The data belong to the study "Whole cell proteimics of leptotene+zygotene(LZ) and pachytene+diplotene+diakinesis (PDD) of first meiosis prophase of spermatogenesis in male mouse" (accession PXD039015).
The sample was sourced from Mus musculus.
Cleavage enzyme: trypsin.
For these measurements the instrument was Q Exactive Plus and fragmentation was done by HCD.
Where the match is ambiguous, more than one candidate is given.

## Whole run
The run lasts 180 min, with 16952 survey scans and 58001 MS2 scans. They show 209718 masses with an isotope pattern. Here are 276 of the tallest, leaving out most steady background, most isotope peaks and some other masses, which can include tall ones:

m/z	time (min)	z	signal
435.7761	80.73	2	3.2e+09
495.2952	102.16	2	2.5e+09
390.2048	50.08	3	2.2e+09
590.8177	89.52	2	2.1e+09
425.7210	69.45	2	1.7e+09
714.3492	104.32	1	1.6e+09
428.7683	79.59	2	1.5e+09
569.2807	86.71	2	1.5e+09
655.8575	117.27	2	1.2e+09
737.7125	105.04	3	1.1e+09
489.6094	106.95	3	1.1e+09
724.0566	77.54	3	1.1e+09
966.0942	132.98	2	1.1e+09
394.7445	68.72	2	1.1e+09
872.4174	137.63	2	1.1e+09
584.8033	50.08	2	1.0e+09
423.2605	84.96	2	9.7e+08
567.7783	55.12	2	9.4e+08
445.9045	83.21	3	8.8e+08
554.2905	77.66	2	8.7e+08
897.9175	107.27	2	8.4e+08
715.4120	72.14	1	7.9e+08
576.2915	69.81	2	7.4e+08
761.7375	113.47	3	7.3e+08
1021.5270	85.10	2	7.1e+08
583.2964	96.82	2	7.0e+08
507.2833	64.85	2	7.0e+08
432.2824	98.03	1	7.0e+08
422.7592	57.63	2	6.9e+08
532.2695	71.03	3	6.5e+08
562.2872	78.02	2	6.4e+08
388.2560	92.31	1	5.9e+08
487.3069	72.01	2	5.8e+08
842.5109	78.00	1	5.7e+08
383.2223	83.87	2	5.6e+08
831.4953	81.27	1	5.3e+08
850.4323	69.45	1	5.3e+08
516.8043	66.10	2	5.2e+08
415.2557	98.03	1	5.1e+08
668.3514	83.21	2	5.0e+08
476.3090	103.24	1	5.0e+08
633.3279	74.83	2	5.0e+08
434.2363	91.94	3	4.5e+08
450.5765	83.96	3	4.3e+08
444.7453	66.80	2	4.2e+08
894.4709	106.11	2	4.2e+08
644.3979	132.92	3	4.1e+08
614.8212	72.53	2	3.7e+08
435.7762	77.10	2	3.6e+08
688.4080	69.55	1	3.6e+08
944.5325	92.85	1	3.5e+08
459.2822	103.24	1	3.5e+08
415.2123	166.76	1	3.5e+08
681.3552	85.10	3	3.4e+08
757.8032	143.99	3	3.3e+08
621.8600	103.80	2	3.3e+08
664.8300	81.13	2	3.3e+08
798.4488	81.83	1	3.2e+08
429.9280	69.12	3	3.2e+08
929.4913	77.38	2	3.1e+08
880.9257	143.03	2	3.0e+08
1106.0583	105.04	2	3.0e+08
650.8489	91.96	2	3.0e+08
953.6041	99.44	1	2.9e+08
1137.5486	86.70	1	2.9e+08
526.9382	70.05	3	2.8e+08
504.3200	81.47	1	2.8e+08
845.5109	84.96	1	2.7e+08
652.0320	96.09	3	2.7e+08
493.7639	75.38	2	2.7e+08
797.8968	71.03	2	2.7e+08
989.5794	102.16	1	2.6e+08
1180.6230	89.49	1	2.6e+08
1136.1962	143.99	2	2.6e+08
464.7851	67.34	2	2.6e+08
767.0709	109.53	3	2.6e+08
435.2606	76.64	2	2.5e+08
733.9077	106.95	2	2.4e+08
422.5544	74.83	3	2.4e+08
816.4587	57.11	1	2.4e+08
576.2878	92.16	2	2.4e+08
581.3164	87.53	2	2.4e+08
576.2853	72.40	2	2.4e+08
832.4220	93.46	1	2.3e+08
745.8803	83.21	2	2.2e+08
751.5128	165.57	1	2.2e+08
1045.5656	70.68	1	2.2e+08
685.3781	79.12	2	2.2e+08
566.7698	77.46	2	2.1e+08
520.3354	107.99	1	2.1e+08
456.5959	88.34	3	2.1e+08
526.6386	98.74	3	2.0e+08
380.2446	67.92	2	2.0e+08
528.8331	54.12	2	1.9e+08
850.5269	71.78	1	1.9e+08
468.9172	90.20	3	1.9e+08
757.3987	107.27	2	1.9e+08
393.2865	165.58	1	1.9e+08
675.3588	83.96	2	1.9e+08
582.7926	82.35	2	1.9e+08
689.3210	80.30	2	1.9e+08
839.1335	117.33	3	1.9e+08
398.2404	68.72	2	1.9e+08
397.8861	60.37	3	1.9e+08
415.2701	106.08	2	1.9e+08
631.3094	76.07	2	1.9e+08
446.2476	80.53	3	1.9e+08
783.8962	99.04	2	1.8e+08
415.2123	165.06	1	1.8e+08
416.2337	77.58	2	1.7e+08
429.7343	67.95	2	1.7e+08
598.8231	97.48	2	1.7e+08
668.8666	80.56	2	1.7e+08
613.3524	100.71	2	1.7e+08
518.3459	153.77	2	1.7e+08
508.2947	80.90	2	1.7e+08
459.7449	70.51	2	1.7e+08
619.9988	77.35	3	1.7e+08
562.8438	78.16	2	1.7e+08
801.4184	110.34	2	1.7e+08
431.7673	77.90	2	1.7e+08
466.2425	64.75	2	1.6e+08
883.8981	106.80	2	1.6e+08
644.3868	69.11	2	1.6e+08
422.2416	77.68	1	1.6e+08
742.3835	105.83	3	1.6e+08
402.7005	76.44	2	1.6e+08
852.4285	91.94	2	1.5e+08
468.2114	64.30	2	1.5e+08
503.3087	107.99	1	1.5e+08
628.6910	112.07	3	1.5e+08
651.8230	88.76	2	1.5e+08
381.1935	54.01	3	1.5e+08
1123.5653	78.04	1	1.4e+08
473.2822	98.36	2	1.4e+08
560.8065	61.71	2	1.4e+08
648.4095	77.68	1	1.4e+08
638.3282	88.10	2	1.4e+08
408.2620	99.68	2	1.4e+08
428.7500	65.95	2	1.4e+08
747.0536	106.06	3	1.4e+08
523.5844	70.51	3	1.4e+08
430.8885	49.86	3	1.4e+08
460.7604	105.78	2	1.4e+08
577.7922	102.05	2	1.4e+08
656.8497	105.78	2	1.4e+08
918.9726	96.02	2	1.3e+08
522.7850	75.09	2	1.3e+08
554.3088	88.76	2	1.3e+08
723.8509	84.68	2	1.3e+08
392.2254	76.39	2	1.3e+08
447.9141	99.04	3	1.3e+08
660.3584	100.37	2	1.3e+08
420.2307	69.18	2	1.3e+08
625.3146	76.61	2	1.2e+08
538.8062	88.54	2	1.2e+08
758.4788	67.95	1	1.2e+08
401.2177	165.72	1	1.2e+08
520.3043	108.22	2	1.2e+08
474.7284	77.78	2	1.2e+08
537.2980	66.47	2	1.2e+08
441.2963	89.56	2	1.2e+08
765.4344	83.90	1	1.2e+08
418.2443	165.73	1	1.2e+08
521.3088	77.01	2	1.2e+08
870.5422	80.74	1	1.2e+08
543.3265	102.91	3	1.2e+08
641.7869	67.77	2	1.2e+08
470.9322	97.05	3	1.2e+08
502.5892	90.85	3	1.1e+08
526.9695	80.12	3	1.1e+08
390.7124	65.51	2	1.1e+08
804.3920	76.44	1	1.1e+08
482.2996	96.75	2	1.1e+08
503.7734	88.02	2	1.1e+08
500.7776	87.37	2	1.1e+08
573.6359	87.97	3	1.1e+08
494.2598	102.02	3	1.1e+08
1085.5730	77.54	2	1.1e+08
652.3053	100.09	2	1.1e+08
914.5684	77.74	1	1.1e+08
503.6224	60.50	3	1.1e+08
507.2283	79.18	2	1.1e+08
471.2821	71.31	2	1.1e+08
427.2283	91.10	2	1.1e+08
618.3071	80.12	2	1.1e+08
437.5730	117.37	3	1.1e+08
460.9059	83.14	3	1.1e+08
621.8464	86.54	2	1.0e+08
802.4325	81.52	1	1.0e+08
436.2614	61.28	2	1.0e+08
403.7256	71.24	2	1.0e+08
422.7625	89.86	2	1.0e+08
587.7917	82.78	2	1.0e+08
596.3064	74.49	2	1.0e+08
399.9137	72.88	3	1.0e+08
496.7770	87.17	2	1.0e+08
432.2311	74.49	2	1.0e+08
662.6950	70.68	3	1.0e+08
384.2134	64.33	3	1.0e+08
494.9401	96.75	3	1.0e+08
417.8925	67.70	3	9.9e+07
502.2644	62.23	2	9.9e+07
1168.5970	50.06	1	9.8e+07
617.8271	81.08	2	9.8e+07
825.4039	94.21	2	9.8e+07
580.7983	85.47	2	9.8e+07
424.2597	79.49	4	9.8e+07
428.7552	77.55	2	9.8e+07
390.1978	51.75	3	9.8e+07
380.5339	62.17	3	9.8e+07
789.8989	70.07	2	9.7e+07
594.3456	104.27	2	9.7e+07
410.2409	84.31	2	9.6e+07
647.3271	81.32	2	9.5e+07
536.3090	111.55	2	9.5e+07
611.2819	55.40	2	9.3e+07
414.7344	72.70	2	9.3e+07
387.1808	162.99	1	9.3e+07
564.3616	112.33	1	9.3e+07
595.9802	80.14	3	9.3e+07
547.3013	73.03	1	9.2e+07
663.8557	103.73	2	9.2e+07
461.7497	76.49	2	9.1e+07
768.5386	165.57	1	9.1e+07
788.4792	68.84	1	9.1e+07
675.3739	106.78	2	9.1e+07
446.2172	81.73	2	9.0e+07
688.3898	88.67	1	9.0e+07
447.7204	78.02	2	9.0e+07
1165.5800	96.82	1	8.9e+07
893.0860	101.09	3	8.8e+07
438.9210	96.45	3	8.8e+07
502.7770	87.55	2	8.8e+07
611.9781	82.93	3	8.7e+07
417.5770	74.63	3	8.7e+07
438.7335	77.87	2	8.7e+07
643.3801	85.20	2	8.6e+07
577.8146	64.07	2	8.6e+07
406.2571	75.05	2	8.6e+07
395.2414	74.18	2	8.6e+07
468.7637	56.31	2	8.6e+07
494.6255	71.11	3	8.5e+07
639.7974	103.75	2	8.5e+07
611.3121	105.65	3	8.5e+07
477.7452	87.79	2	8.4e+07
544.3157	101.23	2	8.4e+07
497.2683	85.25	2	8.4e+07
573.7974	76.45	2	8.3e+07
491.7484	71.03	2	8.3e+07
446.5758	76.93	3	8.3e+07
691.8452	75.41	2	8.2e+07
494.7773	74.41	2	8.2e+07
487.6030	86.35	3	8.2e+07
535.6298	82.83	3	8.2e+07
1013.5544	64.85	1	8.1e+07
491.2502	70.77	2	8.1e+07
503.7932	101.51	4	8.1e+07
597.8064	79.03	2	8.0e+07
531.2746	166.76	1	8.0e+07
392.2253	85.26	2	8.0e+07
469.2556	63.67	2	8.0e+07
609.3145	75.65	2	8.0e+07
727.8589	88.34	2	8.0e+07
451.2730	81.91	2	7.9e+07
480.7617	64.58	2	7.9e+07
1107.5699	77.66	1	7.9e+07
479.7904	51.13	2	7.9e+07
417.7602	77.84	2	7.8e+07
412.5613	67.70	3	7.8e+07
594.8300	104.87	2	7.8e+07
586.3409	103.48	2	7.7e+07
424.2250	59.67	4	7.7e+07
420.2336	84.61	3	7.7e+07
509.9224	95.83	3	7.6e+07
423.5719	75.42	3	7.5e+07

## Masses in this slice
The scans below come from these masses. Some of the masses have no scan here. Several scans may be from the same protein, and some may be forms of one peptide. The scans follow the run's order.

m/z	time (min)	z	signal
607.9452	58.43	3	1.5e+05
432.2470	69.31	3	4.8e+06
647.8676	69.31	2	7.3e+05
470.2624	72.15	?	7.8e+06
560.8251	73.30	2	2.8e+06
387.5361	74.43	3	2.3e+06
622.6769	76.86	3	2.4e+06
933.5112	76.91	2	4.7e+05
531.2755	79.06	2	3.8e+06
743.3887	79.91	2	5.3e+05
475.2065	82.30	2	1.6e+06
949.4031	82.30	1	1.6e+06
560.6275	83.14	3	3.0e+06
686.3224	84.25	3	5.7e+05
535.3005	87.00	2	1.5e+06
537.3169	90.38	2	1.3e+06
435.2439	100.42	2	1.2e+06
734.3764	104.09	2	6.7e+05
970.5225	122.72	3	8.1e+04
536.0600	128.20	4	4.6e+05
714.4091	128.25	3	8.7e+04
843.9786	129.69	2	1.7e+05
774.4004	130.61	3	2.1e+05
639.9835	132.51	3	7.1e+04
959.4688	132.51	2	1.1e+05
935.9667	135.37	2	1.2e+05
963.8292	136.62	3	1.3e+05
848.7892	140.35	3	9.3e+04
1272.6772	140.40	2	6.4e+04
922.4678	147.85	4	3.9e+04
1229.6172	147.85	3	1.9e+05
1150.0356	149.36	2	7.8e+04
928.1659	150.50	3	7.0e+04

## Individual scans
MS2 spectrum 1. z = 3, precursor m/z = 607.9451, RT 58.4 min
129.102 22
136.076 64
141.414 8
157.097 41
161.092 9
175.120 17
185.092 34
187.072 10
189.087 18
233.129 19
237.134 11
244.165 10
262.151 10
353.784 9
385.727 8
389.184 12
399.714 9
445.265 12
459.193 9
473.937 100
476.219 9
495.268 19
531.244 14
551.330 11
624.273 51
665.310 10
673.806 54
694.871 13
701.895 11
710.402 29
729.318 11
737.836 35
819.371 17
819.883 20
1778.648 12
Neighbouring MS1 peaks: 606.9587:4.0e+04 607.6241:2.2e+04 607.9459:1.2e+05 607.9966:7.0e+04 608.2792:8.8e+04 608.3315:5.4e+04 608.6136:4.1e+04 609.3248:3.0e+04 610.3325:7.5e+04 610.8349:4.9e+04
Labelled peaks:
175.120 → y1
445.265 → y3
531.244 → y9++
624.273 → y11++
673.806 → y12++
737.836 → y13++
819.371 → y14++
185.092 → b2
476.219 → b4
729.318 → y13-NH3++
459.193 → b4-NH3
157.097 → a2
187.072 → int GE
389.184 → int PYQ
136.076 → imm. Y
Best hit: SPYQVGEGNSNEDNRR, 90%
From: CASP8-associated protein 2 (Casp8ap2, Q9WUF3)

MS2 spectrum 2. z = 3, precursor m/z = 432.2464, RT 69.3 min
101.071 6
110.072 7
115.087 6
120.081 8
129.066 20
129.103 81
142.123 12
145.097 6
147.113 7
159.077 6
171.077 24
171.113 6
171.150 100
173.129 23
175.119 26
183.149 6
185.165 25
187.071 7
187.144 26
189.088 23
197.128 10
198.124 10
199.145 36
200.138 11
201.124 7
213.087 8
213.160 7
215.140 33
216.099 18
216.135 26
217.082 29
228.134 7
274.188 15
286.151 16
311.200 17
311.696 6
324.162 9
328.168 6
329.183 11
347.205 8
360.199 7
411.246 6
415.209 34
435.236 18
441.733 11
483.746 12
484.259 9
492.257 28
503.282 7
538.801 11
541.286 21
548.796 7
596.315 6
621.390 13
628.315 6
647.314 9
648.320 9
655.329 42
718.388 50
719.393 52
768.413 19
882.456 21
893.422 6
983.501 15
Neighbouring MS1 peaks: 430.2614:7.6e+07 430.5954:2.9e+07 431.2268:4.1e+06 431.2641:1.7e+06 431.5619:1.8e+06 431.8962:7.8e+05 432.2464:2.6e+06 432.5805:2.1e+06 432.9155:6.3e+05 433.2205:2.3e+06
Labelled peaks:
175.119 → y1
347.205 → y3
484.259 → y4
541.286 → y5
655.329 → y6
328.168 → y6++
768.413 → y7
882.456 → y8
441.733 → y8++
983.501 → y9
492.257 → y9++
548.796 → y10++
199.145 → b2
483.746 → y9-NH3++
171.150 → a2
329.183 → int ITN
110.072 → imm. H
Best hit: VVITNLNGHTAR, 99%
From: Elongator complex protein 2 (Elp2, Q91WG4)

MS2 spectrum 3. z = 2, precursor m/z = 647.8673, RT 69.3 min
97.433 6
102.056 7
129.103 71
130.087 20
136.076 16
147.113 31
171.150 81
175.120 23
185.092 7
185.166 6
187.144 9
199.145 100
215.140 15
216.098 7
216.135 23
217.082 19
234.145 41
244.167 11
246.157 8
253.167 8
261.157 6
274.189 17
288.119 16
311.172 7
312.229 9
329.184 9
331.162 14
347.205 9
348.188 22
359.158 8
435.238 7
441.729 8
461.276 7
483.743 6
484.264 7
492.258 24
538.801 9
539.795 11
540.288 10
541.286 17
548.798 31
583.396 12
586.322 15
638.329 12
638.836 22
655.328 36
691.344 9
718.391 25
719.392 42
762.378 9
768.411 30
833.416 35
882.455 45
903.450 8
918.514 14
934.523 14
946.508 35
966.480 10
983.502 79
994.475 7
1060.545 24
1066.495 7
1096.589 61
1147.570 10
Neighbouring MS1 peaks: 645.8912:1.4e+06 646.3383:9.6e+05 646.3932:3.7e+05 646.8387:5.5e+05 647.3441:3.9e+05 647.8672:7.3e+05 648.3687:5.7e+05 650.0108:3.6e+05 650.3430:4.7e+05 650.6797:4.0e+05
Same neutral mass as scan 2, in a different charge state and at about the same time. Recurring here: that scan's y5, y6, y7, y8, y8++, y9, y9++ and y10++.
Labelled peaks:
175.120 → y1
246.157 → y2
347.205 → y3
484.264 → y4
541.286 → y5
655.328 → y6
768.411 → y7
882.455 → y8
441.729 → y8++
983.502 → y9
492.258 → y9++
1096.589 → y10
548.798 → y10++
199.145 → b2
312.229 → b3
966.480 → y9-NH3
483.743 → y9-NH3++
539.795 → y10-H2O++
540.288 → y10-NH3++
171.150 → a2
187.144 → int IT-CO
215.140 → int IT
216.098 → int TN
311.172 → int ITN-H2O
329.184 → int ITN
Best hit: VVITNLNGHTAR, 99%
From: Elongator complex protein 2 (Elp2, Q91WG4)
Probable second peptide in the scan: LREYEAALNSK, charge 2, m/z 647.35; its peaks: y1 147.113, y2 234.145, y3 348.188, y4 461.276, b5 691.344, b6 762.378, b7 833.416, b8 946.508, b9 1060.545, b10 1147.570

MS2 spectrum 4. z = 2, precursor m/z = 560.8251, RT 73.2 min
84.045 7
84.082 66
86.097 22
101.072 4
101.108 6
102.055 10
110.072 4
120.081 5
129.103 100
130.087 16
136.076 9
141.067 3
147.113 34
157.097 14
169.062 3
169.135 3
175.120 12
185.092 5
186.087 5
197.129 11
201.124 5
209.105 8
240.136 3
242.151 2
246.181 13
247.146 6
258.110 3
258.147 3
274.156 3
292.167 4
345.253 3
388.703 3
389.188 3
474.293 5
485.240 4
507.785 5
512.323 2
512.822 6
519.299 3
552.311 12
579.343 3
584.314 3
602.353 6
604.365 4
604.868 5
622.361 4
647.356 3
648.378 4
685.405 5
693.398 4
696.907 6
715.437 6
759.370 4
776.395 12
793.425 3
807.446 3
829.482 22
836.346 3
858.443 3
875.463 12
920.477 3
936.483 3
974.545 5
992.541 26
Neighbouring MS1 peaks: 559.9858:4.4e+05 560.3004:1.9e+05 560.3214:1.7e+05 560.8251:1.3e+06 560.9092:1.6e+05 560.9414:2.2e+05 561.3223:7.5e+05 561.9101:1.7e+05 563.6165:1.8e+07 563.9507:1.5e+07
Labelled peaks:
147.113 → y1
246.181 → y2
345.253 → y3
474.293 → y4
602.353 → y5
715.437 → y6
829.482 → y7
992.541 → y8
292.167 → b2
519.299 → b4
647.356 → b5
776.395 → b6
388.703 → b6++
875.463 → b7
974.545 → b8
129.103 → y1-H2O
130.087 → y1-NH3
274.156 → b2-H2O
389.188 → b3-NH3
759.370 → b6-NH3
858.443 → b7-NH3
101.108 → a1
552.311 → p-NH3++
485.240 → int NLQE
84.045 → imm. E-H2O
84.082 → imm. K-NH3
86.097 → imm. L/I
101.072 → imm. Q
102.055 → imm. E
136.076 → imm. Y
Best hit: KYNLQEVVK, 99%
From: THUMP domain-containing protein 1 (Thumpd1, Q99J36)

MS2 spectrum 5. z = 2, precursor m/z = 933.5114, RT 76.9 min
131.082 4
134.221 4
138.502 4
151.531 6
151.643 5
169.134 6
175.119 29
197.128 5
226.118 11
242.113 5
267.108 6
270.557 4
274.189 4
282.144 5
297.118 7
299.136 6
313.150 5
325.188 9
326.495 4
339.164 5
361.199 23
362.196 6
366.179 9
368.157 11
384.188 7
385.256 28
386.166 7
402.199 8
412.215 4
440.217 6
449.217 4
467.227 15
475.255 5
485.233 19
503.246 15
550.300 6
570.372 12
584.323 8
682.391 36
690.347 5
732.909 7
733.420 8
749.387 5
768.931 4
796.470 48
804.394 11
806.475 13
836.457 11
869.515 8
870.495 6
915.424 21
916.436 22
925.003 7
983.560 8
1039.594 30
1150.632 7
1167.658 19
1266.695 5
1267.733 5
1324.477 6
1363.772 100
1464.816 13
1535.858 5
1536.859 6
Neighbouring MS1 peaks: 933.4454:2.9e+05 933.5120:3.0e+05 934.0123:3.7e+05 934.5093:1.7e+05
Labelled peaks:
175.119 → y1
385.256 → y3
570.372 → y5
796.470 → y7
1039.594 → y10
1167.658 → y11
584.323 → y11++
1363.772 → y13
682.391 → y13++
1464.816 → y14
732.909 → y14++
1535.858 → y15
402.199 → b5
503.246 → b6
1150.632 → y11-NH3
226.118 → b3-H2O
313.150 → b4-H2O
384.188 → b5-H2O
485.233 → b6-H2O
475.255 → a6
925.003 → p-NH3++
169.134 → int PV-CO
197.128 → int PV
325.188 → int PVQ
1536.859 → y15 M+1
Best hit: GSVSATPVQGSVPEGKPIR, 99%
From: Arf-GAP domain and FG repeat-containing protein 2 (Agfg2, Q80WC7)

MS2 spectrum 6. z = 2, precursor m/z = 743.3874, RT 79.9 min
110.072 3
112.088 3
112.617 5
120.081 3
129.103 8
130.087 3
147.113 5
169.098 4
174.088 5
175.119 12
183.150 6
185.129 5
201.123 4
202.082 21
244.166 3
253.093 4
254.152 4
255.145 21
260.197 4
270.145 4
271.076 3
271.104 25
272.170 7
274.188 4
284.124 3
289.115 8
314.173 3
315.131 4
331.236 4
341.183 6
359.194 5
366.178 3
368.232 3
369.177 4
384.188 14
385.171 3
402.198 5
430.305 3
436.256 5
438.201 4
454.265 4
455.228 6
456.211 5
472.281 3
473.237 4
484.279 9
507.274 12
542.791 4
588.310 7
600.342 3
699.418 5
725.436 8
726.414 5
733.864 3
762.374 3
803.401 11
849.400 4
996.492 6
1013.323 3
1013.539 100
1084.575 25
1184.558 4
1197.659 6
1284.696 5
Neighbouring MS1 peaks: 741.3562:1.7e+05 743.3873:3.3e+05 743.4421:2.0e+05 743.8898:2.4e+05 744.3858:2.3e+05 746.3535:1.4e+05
Labelled peaks:
175.119 → y1
274.188 → y2
588.310 → y5
803.401 → y7
1013.539 → y9
507.274 → y9++
1084.575 → y10
542.791 → y10++
1197.659 → y11
1284.696 → y12
202.082 → b2
289.115 → b3
402.198 → b4
473.237 → b5
271.104 → b3-H2O
384.188 → b4-H2O
385.171 → b4-NH3
455.228 → b5-H2O
456.211 → b5-NH3
174.088 → a2
169.098 → int AP
185.129 → int LA
201.123 → int SL
315.131 → int GQE
359.194 → int SSLA
112.088 → imm. R-NH3
Best hit: NSSLAPISQGQEVR, 99%
From: Zinc finger, MYM-type 6 (Zmym6, Q8BS54)

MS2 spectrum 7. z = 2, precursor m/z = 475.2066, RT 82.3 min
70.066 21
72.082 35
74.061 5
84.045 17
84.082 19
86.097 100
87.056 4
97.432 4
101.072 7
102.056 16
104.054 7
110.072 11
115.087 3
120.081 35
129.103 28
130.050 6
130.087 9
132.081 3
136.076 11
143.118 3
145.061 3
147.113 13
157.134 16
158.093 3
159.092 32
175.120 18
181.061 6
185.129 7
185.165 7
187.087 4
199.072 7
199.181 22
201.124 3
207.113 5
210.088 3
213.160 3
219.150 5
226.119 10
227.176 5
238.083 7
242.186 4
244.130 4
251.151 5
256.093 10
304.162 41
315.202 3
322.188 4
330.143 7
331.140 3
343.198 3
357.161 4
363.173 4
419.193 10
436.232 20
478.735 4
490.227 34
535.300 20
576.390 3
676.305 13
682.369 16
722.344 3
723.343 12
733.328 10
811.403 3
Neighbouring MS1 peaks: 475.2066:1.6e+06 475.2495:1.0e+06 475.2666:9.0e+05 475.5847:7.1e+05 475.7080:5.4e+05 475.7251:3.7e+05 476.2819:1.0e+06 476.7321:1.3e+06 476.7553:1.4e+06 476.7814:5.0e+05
Labelled peaks:
175.120 → y1
304.162 → y2
419.193 → y3
490.227 → y4
676.305 → y5
733.328 → y6
130.050 → b1
158.093 → y1-NH3
330.143 → y5-NH3++
199.072 → b2-H2O
256.093 → b3-H2O
102.056 → a1
331.140 → int SGW
84.045 → imm. E-H2O
159.092 → imm. W
Best hit: [+42.0106]-SSGWADER, 99%
From: Serine/arginine-rich splicing factor 9 (Srsf9, Q9D0B0)

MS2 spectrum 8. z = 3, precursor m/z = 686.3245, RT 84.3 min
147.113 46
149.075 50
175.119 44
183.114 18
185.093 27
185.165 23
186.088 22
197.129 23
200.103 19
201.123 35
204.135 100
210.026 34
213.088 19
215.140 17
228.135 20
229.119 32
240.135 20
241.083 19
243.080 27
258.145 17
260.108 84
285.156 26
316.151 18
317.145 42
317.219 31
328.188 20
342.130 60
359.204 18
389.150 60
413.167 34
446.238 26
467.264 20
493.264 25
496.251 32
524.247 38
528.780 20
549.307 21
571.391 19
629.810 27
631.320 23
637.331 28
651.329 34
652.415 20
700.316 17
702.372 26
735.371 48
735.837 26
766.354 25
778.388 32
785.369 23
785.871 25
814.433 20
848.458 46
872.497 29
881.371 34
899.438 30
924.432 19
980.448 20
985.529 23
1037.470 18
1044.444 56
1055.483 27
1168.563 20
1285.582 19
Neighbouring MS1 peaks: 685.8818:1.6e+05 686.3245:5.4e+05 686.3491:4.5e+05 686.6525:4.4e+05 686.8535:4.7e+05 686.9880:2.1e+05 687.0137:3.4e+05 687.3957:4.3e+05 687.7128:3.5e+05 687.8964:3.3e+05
Labelled peaks:
175.119 → y1
651.329 → y6
766.354 → y7
881.371 → y8
1044.444 → y9
1285.582 → y11
700.316 → y12++
735.837 → y13++
785.369 → y14++
899.438 → y16++
260.108 → b2
389.150 → b3
980.448 → y9-CH4SO
243.080 → b2-NH3
285.156 → int VAN
328.188 → int EVV
785.871 → y14++ M+1
Best hit: MQEVVANLQYDDGSGM[+15.9949]KR, 99%
From: DNA damage-binding protein 1 (Ddb1, Q3U1J4)

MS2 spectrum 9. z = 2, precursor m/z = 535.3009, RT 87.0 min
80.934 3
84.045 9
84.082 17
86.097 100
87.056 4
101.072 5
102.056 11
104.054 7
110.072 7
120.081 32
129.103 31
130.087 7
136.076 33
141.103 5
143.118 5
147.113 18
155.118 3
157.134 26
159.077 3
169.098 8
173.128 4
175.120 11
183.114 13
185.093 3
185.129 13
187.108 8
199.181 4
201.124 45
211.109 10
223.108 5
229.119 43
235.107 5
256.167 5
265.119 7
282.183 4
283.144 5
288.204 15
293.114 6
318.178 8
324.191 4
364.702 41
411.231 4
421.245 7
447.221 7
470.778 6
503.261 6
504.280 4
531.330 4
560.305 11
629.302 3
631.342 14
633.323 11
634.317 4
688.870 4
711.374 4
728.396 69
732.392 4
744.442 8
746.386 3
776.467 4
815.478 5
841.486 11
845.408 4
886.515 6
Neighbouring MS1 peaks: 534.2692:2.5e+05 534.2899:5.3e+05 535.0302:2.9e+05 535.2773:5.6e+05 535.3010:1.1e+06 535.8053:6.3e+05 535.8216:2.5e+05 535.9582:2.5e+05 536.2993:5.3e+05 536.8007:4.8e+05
Labelled peaks:
147.113 → y1
318.178 → y3
447.221 → y4
560.305 → y5
631.342 → y6
728.396 → y7
364.702 → y7++
841.486 → y8
421.245 → y8++
470.778 → y9++
229.119 → b2
129.103 → y1-H2O
130.087 → y1-NH3
711.374 → y7-NH3
211.109 → b2-H2O
324.191 → b3-H2O
102.056 → a1
201.124 → a2
141.103 → int PA-CO
157.134 → int AL-CO
169.098 → int PA
185.129 → int AL
282.183 → int LPA
84.045 → imm. E-H2O
84.082 → imm. K-NH3
86.097 → imm. L/I
87.056 → imm. N
Best hit: EVLPALEGNK, 99%
From: Prefoldin subunit 2 (Pfdn2, O70591)

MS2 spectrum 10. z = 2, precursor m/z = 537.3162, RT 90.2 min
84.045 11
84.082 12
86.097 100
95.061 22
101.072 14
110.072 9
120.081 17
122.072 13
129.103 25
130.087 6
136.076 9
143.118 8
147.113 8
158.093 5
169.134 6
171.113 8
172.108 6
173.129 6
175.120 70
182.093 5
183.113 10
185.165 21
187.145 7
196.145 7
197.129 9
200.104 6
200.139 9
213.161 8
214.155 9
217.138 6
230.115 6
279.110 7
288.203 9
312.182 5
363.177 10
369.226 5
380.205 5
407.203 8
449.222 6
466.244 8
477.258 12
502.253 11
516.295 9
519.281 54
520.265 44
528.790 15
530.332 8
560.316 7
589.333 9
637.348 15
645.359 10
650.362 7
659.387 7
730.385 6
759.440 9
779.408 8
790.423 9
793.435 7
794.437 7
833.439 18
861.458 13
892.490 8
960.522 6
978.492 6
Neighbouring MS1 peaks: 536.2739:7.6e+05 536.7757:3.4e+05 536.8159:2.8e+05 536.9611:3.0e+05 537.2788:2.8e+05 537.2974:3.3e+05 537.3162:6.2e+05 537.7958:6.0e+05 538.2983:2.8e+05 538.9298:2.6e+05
Labelled peaks:
175.120 → y1
288.203 → y2
560.316 → y5
659.387 → y6
790.423 → y7
171.113 → b2
158.093 → y1-NH3
143.118 → a2
84.045 → imm. Q-NH3
86.097 → imm. L/I
101.072 → imm. Q
Best hit: VAIMVSGQLR, 85%
From: Cholesterol transporter ABCA5 (Abca5, Q8K448)

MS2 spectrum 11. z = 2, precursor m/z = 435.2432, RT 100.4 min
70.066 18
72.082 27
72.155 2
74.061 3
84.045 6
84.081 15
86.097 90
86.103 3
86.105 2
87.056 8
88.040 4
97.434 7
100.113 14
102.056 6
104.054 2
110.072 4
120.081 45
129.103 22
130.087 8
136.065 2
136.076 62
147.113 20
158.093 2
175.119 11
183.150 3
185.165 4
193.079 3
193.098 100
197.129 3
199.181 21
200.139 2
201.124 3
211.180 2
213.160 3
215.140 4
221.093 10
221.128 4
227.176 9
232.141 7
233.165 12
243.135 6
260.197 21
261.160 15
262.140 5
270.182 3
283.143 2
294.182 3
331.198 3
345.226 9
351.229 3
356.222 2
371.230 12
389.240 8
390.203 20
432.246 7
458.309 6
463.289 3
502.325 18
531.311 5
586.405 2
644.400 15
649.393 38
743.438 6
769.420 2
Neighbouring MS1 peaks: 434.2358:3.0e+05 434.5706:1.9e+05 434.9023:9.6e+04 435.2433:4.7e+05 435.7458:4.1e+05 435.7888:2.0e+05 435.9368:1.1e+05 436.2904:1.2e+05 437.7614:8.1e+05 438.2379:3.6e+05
Labelled peaks:
147.113 → y1
260.197 → y2
389.240 → y3
502.325 → y4
649.393 → y5
221.093 → b2
129.103 → y1-H2O
130.087 → y1-NH3
371.230 → y3-H2O
193.098 → a2
215.140 → int LE-CO
233.165 → int FL-CO
243.135 → int LE
261.160 → int FL
356.222 → int LEI
390.203 → int FLE
84.045 → imm. E-H2O
84.081 → imm. K-NH3
86.097 → imm. L/I
102.056 → imm. E
120.081 → imm. F
136.076 → imm. Y
Best hit: GYFLEIK, 99%
From: Cholesterol transporter ABCA5 (Abca5, Q8K448)

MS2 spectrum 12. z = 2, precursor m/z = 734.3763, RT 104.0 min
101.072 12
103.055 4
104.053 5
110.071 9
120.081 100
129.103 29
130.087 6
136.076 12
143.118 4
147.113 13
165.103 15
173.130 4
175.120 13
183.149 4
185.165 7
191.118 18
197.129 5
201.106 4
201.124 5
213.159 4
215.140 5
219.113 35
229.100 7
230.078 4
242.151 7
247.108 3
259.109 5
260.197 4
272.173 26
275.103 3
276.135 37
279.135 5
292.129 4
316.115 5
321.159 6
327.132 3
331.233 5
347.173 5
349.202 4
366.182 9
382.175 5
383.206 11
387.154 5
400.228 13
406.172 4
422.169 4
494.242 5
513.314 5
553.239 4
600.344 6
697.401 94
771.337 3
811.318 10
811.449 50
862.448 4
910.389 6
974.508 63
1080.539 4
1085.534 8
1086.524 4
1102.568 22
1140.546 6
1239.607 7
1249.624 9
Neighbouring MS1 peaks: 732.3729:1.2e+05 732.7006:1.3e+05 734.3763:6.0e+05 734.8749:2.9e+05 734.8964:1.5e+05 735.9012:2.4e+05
Labelled peaks:
175.120 → y1
272.173 → y2
400.228 → y3
513.314 → y4
600.344 → y5
697.401 → y6
349.202 → y6++
811.449 → y7
974.508 → y8
1102.568 → y9
1249.624 → y10
219.113 → b2
366.182 → b3
494.242 → b4
771.337 → b6
383.206 → y3-NH3
1085.534 → y9-NH3
201.106 → b2-H2O
191.118 → a2
173.130 → int SL-CO
201.124 → int SL
242.151 → int LQ
276.135 → int FQ
292.129 → int QY
347.173 → int AFQ
406.172 → int QYN
553.239 → int FQYN
101.072 → imm. Q
120.081 → imm. F
136.076 → imm. Y
Best hit: FAFQYNPSLQPR, 99%
From: Neurofibromin (Nf1, Q04690)

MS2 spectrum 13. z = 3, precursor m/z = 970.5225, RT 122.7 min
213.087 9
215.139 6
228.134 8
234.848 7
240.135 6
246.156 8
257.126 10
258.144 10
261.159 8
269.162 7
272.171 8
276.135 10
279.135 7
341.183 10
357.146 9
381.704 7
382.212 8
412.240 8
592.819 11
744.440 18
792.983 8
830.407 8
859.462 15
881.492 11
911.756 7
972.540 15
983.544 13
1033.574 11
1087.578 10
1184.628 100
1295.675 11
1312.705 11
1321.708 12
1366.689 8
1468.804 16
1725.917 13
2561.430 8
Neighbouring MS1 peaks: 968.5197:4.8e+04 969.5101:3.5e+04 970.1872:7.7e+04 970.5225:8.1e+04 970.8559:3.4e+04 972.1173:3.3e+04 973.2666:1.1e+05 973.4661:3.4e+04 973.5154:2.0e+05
Labelled peaks: none
Best hit: no peptide assigned

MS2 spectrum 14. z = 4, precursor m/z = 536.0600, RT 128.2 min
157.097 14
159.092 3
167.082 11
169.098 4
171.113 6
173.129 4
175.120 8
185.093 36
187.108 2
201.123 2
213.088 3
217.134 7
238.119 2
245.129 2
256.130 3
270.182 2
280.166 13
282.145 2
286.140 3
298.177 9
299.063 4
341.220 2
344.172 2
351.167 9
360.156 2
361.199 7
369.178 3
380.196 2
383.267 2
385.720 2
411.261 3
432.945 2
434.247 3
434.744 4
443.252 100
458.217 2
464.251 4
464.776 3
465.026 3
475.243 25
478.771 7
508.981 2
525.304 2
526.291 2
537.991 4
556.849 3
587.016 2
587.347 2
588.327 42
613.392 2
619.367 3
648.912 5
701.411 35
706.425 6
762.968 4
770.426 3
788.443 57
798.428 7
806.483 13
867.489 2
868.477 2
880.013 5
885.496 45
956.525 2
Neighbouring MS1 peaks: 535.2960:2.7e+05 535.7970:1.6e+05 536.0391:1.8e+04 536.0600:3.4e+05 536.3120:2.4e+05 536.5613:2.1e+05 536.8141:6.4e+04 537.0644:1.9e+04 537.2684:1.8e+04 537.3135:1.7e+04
Labelled peaks:
175.120 → y1
556.849 → y10++
613.392 → y11++
648.912 → y12++
432.945 → y12+++
706.425 → y13++
762.968 → y14++
508.981 → y14+++
806.483 → y15++
537.991 → y15+++
880.013 → y16++
587.016 → y16+++
619.367 → y17+++
464.776 → y17++++
171.113 → b2
286.140 → b3
465.026 → y17++++ M+1
587.347 → y16+++ M+1
Best hit: GIDPFSLDALAKEGIVALRR, 90%
From: T-complex protein 1 subunit zeta (Cct6a, P80317)

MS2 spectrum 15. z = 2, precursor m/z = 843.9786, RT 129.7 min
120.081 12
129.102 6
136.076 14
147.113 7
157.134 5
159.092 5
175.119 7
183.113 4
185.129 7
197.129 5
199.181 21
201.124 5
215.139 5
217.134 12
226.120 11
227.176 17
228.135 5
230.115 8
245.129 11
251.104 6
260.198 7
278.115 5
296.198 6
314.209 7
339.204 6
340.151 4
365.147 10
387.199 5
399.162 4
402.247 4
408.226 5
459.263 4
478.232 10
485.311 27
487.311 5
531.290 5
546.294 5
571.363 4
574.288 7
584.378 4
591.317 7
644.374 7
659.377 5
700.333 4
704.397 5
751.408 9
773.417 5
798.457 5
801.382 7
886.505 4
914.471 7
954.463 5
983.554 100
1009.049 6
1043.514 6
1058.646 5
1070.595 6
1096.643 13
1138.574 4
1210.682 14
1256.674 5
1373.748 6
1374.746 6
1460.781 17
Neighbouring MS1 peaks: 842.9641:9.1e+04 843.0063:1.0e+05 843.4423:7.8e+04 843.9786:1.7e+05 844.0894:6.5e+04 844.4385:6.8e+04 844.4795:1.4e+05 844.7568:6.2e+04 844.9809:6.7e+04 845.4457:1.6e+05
Labelled peaks:
175.119 → y1
402.247 → y3
531.290 → y4
644.374 → y5
773.417 → y6
886.505 → y7
983.554 → y8
1096.643 → y9
1210.682 → y10
1373.748 → y11
1460.781 → y12
227.176 → b2
314.209 → b3
591.317 → b5
704.397 → b6
296.198 → b3-H2O
459.263 → b4-H2O
574.288 → b5-NH3
199.181 → a2
183.113 → int LS-H2O
201.124 → int LS
228.135 → int NL
251.104 → int SY
278.115 → int YN
365.147 → int SYN
478.232 → int LSYN
136.076 → imm. Y
1374.746 → y11 M+1
Best hit: ILSYNLPLELENLR, 99%
From: Choline kinase alpha (Chka, O54804)

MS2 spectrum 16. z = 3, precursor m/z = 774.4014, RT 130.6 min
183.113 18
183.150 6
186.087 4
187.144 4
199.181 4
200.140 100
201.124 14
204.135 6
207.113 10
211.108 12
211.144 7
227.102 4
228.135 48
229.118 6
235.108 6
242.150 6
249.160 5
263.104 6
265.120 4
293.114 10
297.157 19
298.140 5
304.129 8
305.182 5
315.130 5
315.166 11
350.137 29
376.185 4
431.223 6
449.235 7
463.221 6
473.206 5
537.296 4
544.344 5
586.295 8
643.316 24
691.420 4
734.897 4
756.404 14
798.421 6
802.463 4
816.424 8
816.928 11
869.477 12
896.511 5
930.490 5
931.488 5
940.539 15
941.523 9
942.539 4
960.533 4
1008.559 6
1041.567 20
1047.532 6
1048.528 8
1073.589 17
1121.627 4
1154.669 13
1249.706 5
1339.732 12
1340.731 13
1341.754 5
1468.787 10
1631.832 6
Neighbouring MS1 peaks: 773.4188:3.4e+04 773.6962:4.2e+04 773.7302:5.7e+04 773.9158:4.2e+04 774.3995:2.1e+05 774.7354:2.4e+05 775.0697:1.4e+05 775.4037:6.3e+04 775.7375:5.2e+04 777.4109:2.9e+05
Labelled peaks:
204.135 → y2
305.182 → y3
449.235 → y5
586.295 → y6
643.316 → y7
756.404 → y8
869.477 → y9
940.539 → y10
1041.567 → y11
1154.669 → y12
1339.732 → y14
1468.787 → y15
734.897 → y15++
1631.832 → y16
816.424 → y16++
930.490 → y18++
1047.532 → y20++
228.135 → b2
315.166 → b3
431.223 → y5-H2O
211.108 → b2-NH3
297.157 → b3-H2O
298.140 → b3-NH3
200.140 → a2
183.113 → int LS-H2O
186.087 → int GQ
201.124 → int LS
207.113 → int SF-CO
229.118 → int DI
235.108 → int SF
242.150 → int QI
263.104 → int FD
265.120 → int YE-CO
293.114 → int YE
315.130 → int EGQ
350.137 → int SFD
376.185 → int FDI
463.221 → int LSFD
816.928 → y16++ M+1
1340.731 → y14 M+1
Best hit: NLSFDIYEGQITALLGHSGTGK, 99%
From: Cholesterol transporter ABCA5 (Abca5, Q8K448)
Probable second peptide in the scan: GRDWGLLPLLQPSSPSSLLSAK, charge 3, m/z 774.77; its peaks: y8 802.463, b9 1008.559, y11 1073.589, b11 1249.706

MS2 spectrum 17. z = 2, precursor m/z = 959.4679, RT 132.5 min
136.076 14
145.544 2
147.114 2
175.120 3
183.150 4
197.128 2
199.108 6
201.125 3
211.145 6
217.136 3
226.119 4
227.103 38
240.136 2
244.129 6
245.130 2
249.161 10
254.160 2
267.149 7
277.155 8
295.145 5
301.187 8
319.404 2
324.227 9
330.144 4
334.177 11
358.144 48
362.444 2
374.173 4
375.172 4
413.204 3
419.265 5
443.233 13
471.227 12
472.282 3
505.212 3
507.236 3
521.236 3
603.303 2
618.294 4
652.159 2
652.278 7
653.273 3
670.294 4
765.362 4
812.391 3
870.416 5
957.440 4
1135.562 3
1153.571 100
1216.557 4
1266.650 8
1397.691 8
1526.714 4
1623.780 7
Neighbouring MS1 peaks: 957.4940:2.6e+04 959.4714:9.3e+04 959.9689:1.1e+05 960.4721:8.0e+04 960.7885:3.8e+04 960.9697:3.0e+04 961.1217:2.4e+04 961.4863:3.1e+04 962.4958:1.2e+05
Labelled peaks:
175.120 → y1
507.236 → y4
670.294 → y5
870.416 → y7
957.440 → y8
1153.571 → y10
1266.650 → y11
1397.691 → y12
1526.714 → y13
1623.780 → y14
812.391 → y14++
295.145 → b2
521.236 → b4
652.278 → b5
765.362 → b6
1135.562 → b10
653.273 → y5-NH3
267.149 → a2
183.150 → int IP-CO
197.128 → int PV
199.108 → int PE-CO
201.125 → int SI
211.145 → int IP
227.103 → int PE
245.130 → int FP
249.161 → int IY-CO
277.155 → int IY
358.144 → int PEM
374.173 → int FPE
471.227 → int PEMI
505.212 → int FPEM
136.076 → imm. Y
Best hit: FFPEMIPVSSIYMNSR, 99%
From: Cholesterol transporter ABCA5 (Abca5, Q8K448)

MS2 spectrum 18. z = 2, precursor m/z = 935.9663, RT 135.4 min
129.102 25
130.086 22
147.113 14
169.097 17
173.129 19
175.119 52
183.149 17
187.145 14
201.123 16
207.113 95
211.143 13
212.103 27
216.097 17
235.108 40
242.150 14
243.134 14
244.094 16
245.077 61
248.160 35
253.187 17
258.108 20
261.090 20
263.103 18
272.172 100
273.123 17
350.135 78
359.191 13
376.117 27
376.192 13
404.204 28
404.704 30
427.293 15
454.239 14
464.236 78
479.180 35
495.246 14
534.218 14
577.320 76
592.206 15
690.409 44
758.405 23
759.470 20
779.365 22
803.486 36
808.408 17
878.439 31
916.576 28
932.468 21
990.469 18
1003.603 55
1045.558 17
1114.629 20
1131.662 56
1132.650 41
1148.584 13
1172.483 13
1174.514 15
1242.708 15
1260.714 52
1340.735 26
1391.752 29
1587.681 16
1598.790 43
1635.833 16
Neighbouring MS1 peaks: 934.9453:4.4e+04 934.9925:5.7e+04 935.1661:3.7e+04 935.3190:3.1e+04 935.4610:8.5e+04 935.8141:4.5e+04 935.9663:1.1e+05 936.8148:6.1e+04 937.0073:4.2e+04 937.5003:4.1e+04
Labelled peaks:
147.113 → y1
248.160 → y2
464.236 → y4
577.320 → y5
690.409 → y6
803.486 → y7
916.576 → y8
1003.603 → y9
1131.662 → y10
1260.714 → y11
1391.752 → y12
1635.833 → y14
235.108 → b2
350.135 → b3
479.180 → b4
129.102 → y1-H2O
130.086 → y1-NH3
359.191 → y3-H2O
1114.629 → y10-NH3
1242.708 → y11-H2O
592.206 → b5-H2O
207.113 → a2
173.129 → int SL-CO
201.123 → int SL
216.097 → int QS
245.077 → int DE
258.108 → int EQ
261.090 → int EM
263.103 → int FD
376.117 → int DEM
427.293 → int SLLI
Best hit: SFDEMEQSLLILSETK as its M+1 isotope, 99%
From: Cholesterol transporter ABCA5 (Abca5, Q8K448)

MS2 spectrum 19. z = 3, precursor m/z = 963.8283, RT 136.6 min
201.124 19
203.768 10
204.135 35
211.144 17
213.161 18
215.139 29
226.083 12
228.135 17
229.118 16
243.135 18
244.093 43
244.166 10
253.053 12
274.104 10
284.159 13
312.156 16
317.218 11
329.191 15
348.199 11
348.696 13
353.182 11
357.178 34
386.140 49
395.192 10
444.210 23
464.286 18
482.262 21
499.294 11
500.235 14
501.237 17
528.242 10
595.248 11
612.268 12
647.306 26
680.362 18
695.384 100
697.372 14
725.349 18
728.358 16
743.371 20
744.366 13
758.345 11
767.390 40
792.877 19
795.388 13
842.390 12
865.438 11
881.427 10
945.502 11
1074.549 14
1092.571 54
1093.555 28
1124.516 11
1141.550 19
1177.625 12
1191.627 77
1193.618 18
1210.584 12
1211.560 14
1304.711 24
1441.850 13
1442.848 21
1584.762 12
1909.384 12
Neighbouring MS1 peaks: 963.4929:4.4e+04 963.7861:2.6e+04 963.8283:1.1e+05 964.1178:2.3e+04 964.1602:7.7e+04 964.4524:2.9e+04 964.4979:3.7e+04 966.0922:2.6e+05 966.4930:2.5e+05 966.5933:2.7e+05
Labelled peaks:
204.135 → y2
317.218 → y3
464.286 → y4
680.362 → y6
767.390 → y7
482.262 → y9++
1092.571 → y10
1191.627 → y11
1304.711 → y12
243.135 → b2
743.371 → b7
1141.550 → b11
1584.762 → b15
945.502 → y9-H2O
1074.549 → y10-H2O
312.156 → b3-H2O
612.268 → b6-H2O
725.349 → b7-H2O
1124.516 → b11-NH3
1210.584 → b12-H2O
1211.560 → b12-NH3
215.139 → a2
201.124 → int LS
213.161 → int IV
226.083 → int NE-H2O
228.135 → int NI
229.118 → int VE
244.093 → int NE
274.104 → int SEG
284.159 → int PVS
357.178 → int LNE
444.210 → int SLNE
500.235 → int PVSSE
647.306 → int PVSSEF
501.237 → int PVSSE M+1
Best hit: ELSEGNINGNISLNEIVEPVSSEFIGK as its M+1 isotope, 90%
From: Cholesterol transporter ABCA5 (Abca5, Q8K448)

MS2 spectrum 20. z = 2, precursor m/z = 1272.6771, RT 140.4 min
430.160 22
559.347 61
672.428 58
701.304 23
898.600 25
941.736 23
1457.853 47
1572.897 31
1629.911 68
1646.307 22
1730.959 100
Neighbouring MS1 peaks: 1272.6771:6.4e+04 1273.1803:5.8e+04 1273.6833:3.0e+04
Labelled peaks:
559.347 → y5
672.428 → y6
898.600 → y8
1457.853 → y14
1572.897 → y15
1629.911 → y16
1730.959 → y17
701.304 → b7
430.160 → int AQDD
Best hit: VATAQDDITGDGTTSNVLIIGELLK, 90%
From: T-complex protein 1 subunit zeta (Cct6a, P80317)

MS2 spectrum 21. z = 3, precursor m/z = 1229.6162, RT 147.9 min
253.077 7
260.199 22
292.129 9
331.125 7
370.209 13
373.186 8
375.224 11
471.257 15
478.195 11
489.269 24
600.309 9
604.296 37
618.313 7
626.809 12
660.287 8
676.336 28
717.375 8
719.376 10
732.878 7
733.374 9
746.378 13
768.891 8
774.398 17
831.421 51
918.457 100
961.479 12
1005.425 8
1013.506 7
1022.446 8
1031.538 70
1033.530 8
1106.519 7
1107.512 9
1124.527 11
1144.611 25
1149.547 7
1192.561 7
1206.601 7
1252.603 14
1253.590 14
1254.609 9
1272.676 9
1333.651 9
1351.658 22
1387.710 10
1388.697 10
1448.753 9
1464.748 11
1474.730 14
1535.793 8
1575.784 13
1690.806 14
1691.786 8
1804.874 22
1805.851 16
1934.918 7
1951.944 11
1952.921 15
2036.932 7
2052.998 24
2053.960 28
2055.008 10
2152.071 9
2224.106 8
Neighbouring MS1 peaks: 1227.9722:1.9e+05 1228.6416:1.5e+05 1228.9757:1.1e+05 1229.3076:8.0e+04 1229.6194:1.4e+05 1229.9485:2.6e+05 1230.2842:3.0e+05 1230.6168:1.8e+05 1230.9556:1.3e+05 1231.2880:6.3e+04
Labelled peaks:
260.199 → y2
375.224 → y3
489.269 → y4
604.296 → y5
717.375 → y6
774.398 → y7
831.421 → y8
918.457 → y9
1031.538 → y10
1144.611 → y11
1272.676 → y12
1387.710 → y13
1474.730 → y14
1575.784 → y15
1690.806 → y16
1804.874 → y17
1951.944 → y18
2052.998 → y19
2152.071 → y20
370.209 → b4
471.257 → b5
618.313 → b6
746.378 → b7
961.479 → b9
1124.527 → b10
1252.603 → b11
1351.658 → b12
1464.748 → b13
1535.793 → b14
1934.918 → y18-NH3
600.309 → b6-H2O
1106.519 → b10-H2O
1107.512 → b10-NH3
1333.651 → b12-H2O
292.129 → int YQ
331.125 → int NDT
478.195 → int TFND
Best hit: AAVQTFQNTYQVLAVTFNDTSDQIISGGIDNDIK, 99%
From: U5 small nuclear ribonucleoprotein 40 kDa protein (Snrnp40, Q6PE01)

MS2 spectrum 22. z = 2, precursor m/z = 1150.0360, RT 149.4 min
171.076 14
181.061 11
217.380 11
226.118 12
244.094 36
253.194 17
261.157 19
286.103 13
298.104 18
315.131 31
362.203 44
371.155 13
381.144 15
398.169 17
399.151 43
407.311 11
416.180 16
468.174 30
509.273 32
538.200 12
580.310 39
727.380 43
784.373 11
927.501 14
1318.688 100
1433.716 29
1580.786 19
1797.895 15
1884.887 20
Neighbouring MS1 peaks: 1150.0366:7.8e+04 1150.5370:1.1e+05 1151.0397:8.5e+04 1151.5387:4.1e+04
Labelled peaks:
261.157 → y2
362.203 → y3
509.273 → y4
580.310 → y5
727.380 → y6
927.501 → y8
1318.688 → y11
1433.716 → y12
1580.786 → y13
244.094 → b2
315.131 → b3
416.180 → b4
298.104 → b3-NH3
398.169 → b4-H2O
399.151 → b4-NH3
Best hit: QDATSSEFDPFFSLFAFTNK, 99%
From: Elongator complex protein 2 (Elp2, Q91WG4)

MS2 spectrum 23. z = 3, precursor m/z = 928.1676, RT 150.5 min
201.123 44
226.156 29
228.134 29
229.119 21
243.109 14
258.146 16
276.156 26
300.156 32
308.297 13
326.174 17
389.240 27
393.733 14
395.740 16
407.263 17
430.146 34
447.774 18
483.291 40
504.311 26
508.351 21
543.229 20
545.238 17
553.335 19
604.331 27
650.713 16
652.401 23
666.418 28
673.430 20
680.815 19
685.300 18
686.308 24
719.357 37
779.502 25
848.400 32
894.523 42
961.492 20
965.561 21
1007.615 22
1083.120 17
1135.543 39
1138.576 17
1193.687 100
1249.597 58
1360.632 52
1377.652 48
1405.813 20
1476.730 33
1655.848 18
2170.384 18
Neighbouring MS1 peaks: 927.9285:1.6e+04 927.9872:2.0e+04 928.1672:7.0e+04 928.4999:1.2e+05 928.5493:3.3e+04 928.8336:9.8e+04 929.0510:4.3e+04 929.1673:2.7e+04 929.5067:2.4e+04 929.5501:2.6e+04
Labelled peaks:
276.156 → y2
389.240 → y3
604.331 → y5
719.357 → y6
848.400 → y7
961.492 → y8
1135.543 → y10
1249.597 → y11
1377.652 → y12
1476.730 → y13
229.119 → b2
326.174 → b3
553.335 → b5
652.401 → b6
894.523 → b8
447.774 → b8++
1007.615 → b9
504.311 → b9++
1193.687 → b11
1405.813 → b13
258.146 → y2-H2O
1360.632 → y12-NH3
680.815 → y12-NH3++
201.123 → a2
226.156 → int PK
228.134 → int VQ
243.109 → int QN
300.156 → int LAD
666.418 → int PKVVEL
Best hit: DLPKVVELLADIVQNSSLEDSQIEK, 99%
From: Cytochrome b-c1 complex subunit 1, mitochondrial (Uqcrc1, Q9CZ13)

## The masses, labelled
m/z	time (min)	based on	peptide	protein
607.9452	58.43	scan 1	SPYQVGEGNSNEDNRR	Casp8ap2
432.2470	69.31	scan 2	VVITNLNGHTAR	Elp2
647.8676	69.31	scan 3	VVITNLNGHTAR	Elp2
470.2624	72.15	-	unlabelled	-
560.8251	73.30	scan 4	KYNLQEVVK	Thumpd1
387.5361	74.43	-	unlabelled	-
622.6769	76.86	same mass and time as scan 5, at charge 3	GSVSATPVQGSVPEGKPIR	Agfg2
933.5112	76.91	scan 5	GSVSATPVQGSVPEGKPIR	Agfg2
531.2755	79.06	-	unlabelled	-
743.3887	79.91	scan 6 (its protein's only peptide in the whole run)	NSSLAPISQGQEVR	Zmym6 (rests on one peptide)
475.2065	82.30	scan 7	[+42.0106]-SSGWADER	Srsf9
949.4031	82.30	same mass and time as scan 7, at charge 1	[+42.0106]-SSGWADER	Srsf9
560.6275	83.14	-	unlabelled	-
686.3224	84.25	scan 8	MQEVVANLQYDDGSGM[+15.9949]KR	Ddb1
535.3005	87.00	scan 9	EVLPALEGNK	Pfdn2
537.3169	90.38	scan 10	VAIMVSGQLR	Abca5
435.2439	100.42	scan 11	GYFLEIK	Abca5
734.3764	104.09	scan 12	FAFQYNPSLQPR	Nf1
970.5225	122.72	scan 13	unlabelled	-
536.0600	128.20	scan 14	GIDPFSLDALAKEGIVALRR	Cct6a
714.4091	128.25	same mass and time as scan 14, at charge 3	GIDPFSLDALAKEGIVALRR	Cct6a
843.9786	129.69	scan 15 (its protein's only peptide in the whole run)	ILSYNLPLELENLR	Chka (rests on one peptide)
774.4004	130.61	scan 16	NLSFDIYEGQITALLGHSGTGK	Abca5
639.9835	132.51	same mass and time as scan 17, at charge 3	FFPEMIPVSSIYMNSR	Abca5
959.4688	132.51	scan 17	FFPEMIPVSSIYMNSR	Abca5
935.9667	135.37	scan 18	SFDEMEQSLLILSETK as its M+1 isotope	Abca5
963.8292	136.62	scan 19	ELSEGNINGNISLNEIVEPVSSEFIGK as its M+1 isotope	Abca5
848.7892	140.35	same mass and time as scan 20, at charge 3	VATAQDDITGDGTTSNVLIIGELLK	Cct6a
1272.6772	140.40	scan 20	VATAQDDITGDGTTSNVLIIGELLK	Cct6a
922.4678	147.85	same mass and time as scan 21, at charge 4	AAVQTFQNTYQVLAVTFNDTSDQIISGGIDNDIK	Snrnp40
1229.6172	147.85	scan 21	AAVQTFQNTYQVLAVTFNDTSDQIISGGIDNDIK	Snrnp40
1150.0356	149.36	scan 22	QDATSSEFDPFFSLFAFTNK	Elp2
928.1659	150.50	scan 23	DLPKVVELLADIVQNSSLEDSQIEK	Uqcrc1

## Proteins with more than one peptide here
- Scans 2, 3 and 22: 2 peptides of Elongator complex protein 2 (Elp2, Q91WG4). These scans cover residues 49-60 and 644-663 of its 831 residues.
- Scans 10, 11, 16, 17, 18 and 19: 6 peptides of Cholesterol transporter ABCA5 (Abca5, Q8K448). These scans cover residues 141-156, 449-475, 499-520, 815-830, 1503-1512 and 1527-1533 of its 1642 residues.
- Scans 14 and 20: 2 peptides of T-complex protein 1 subunit zeta (Cct6a, P80317). These scans cover residues 80-104 and 296-315 of its 531 residues.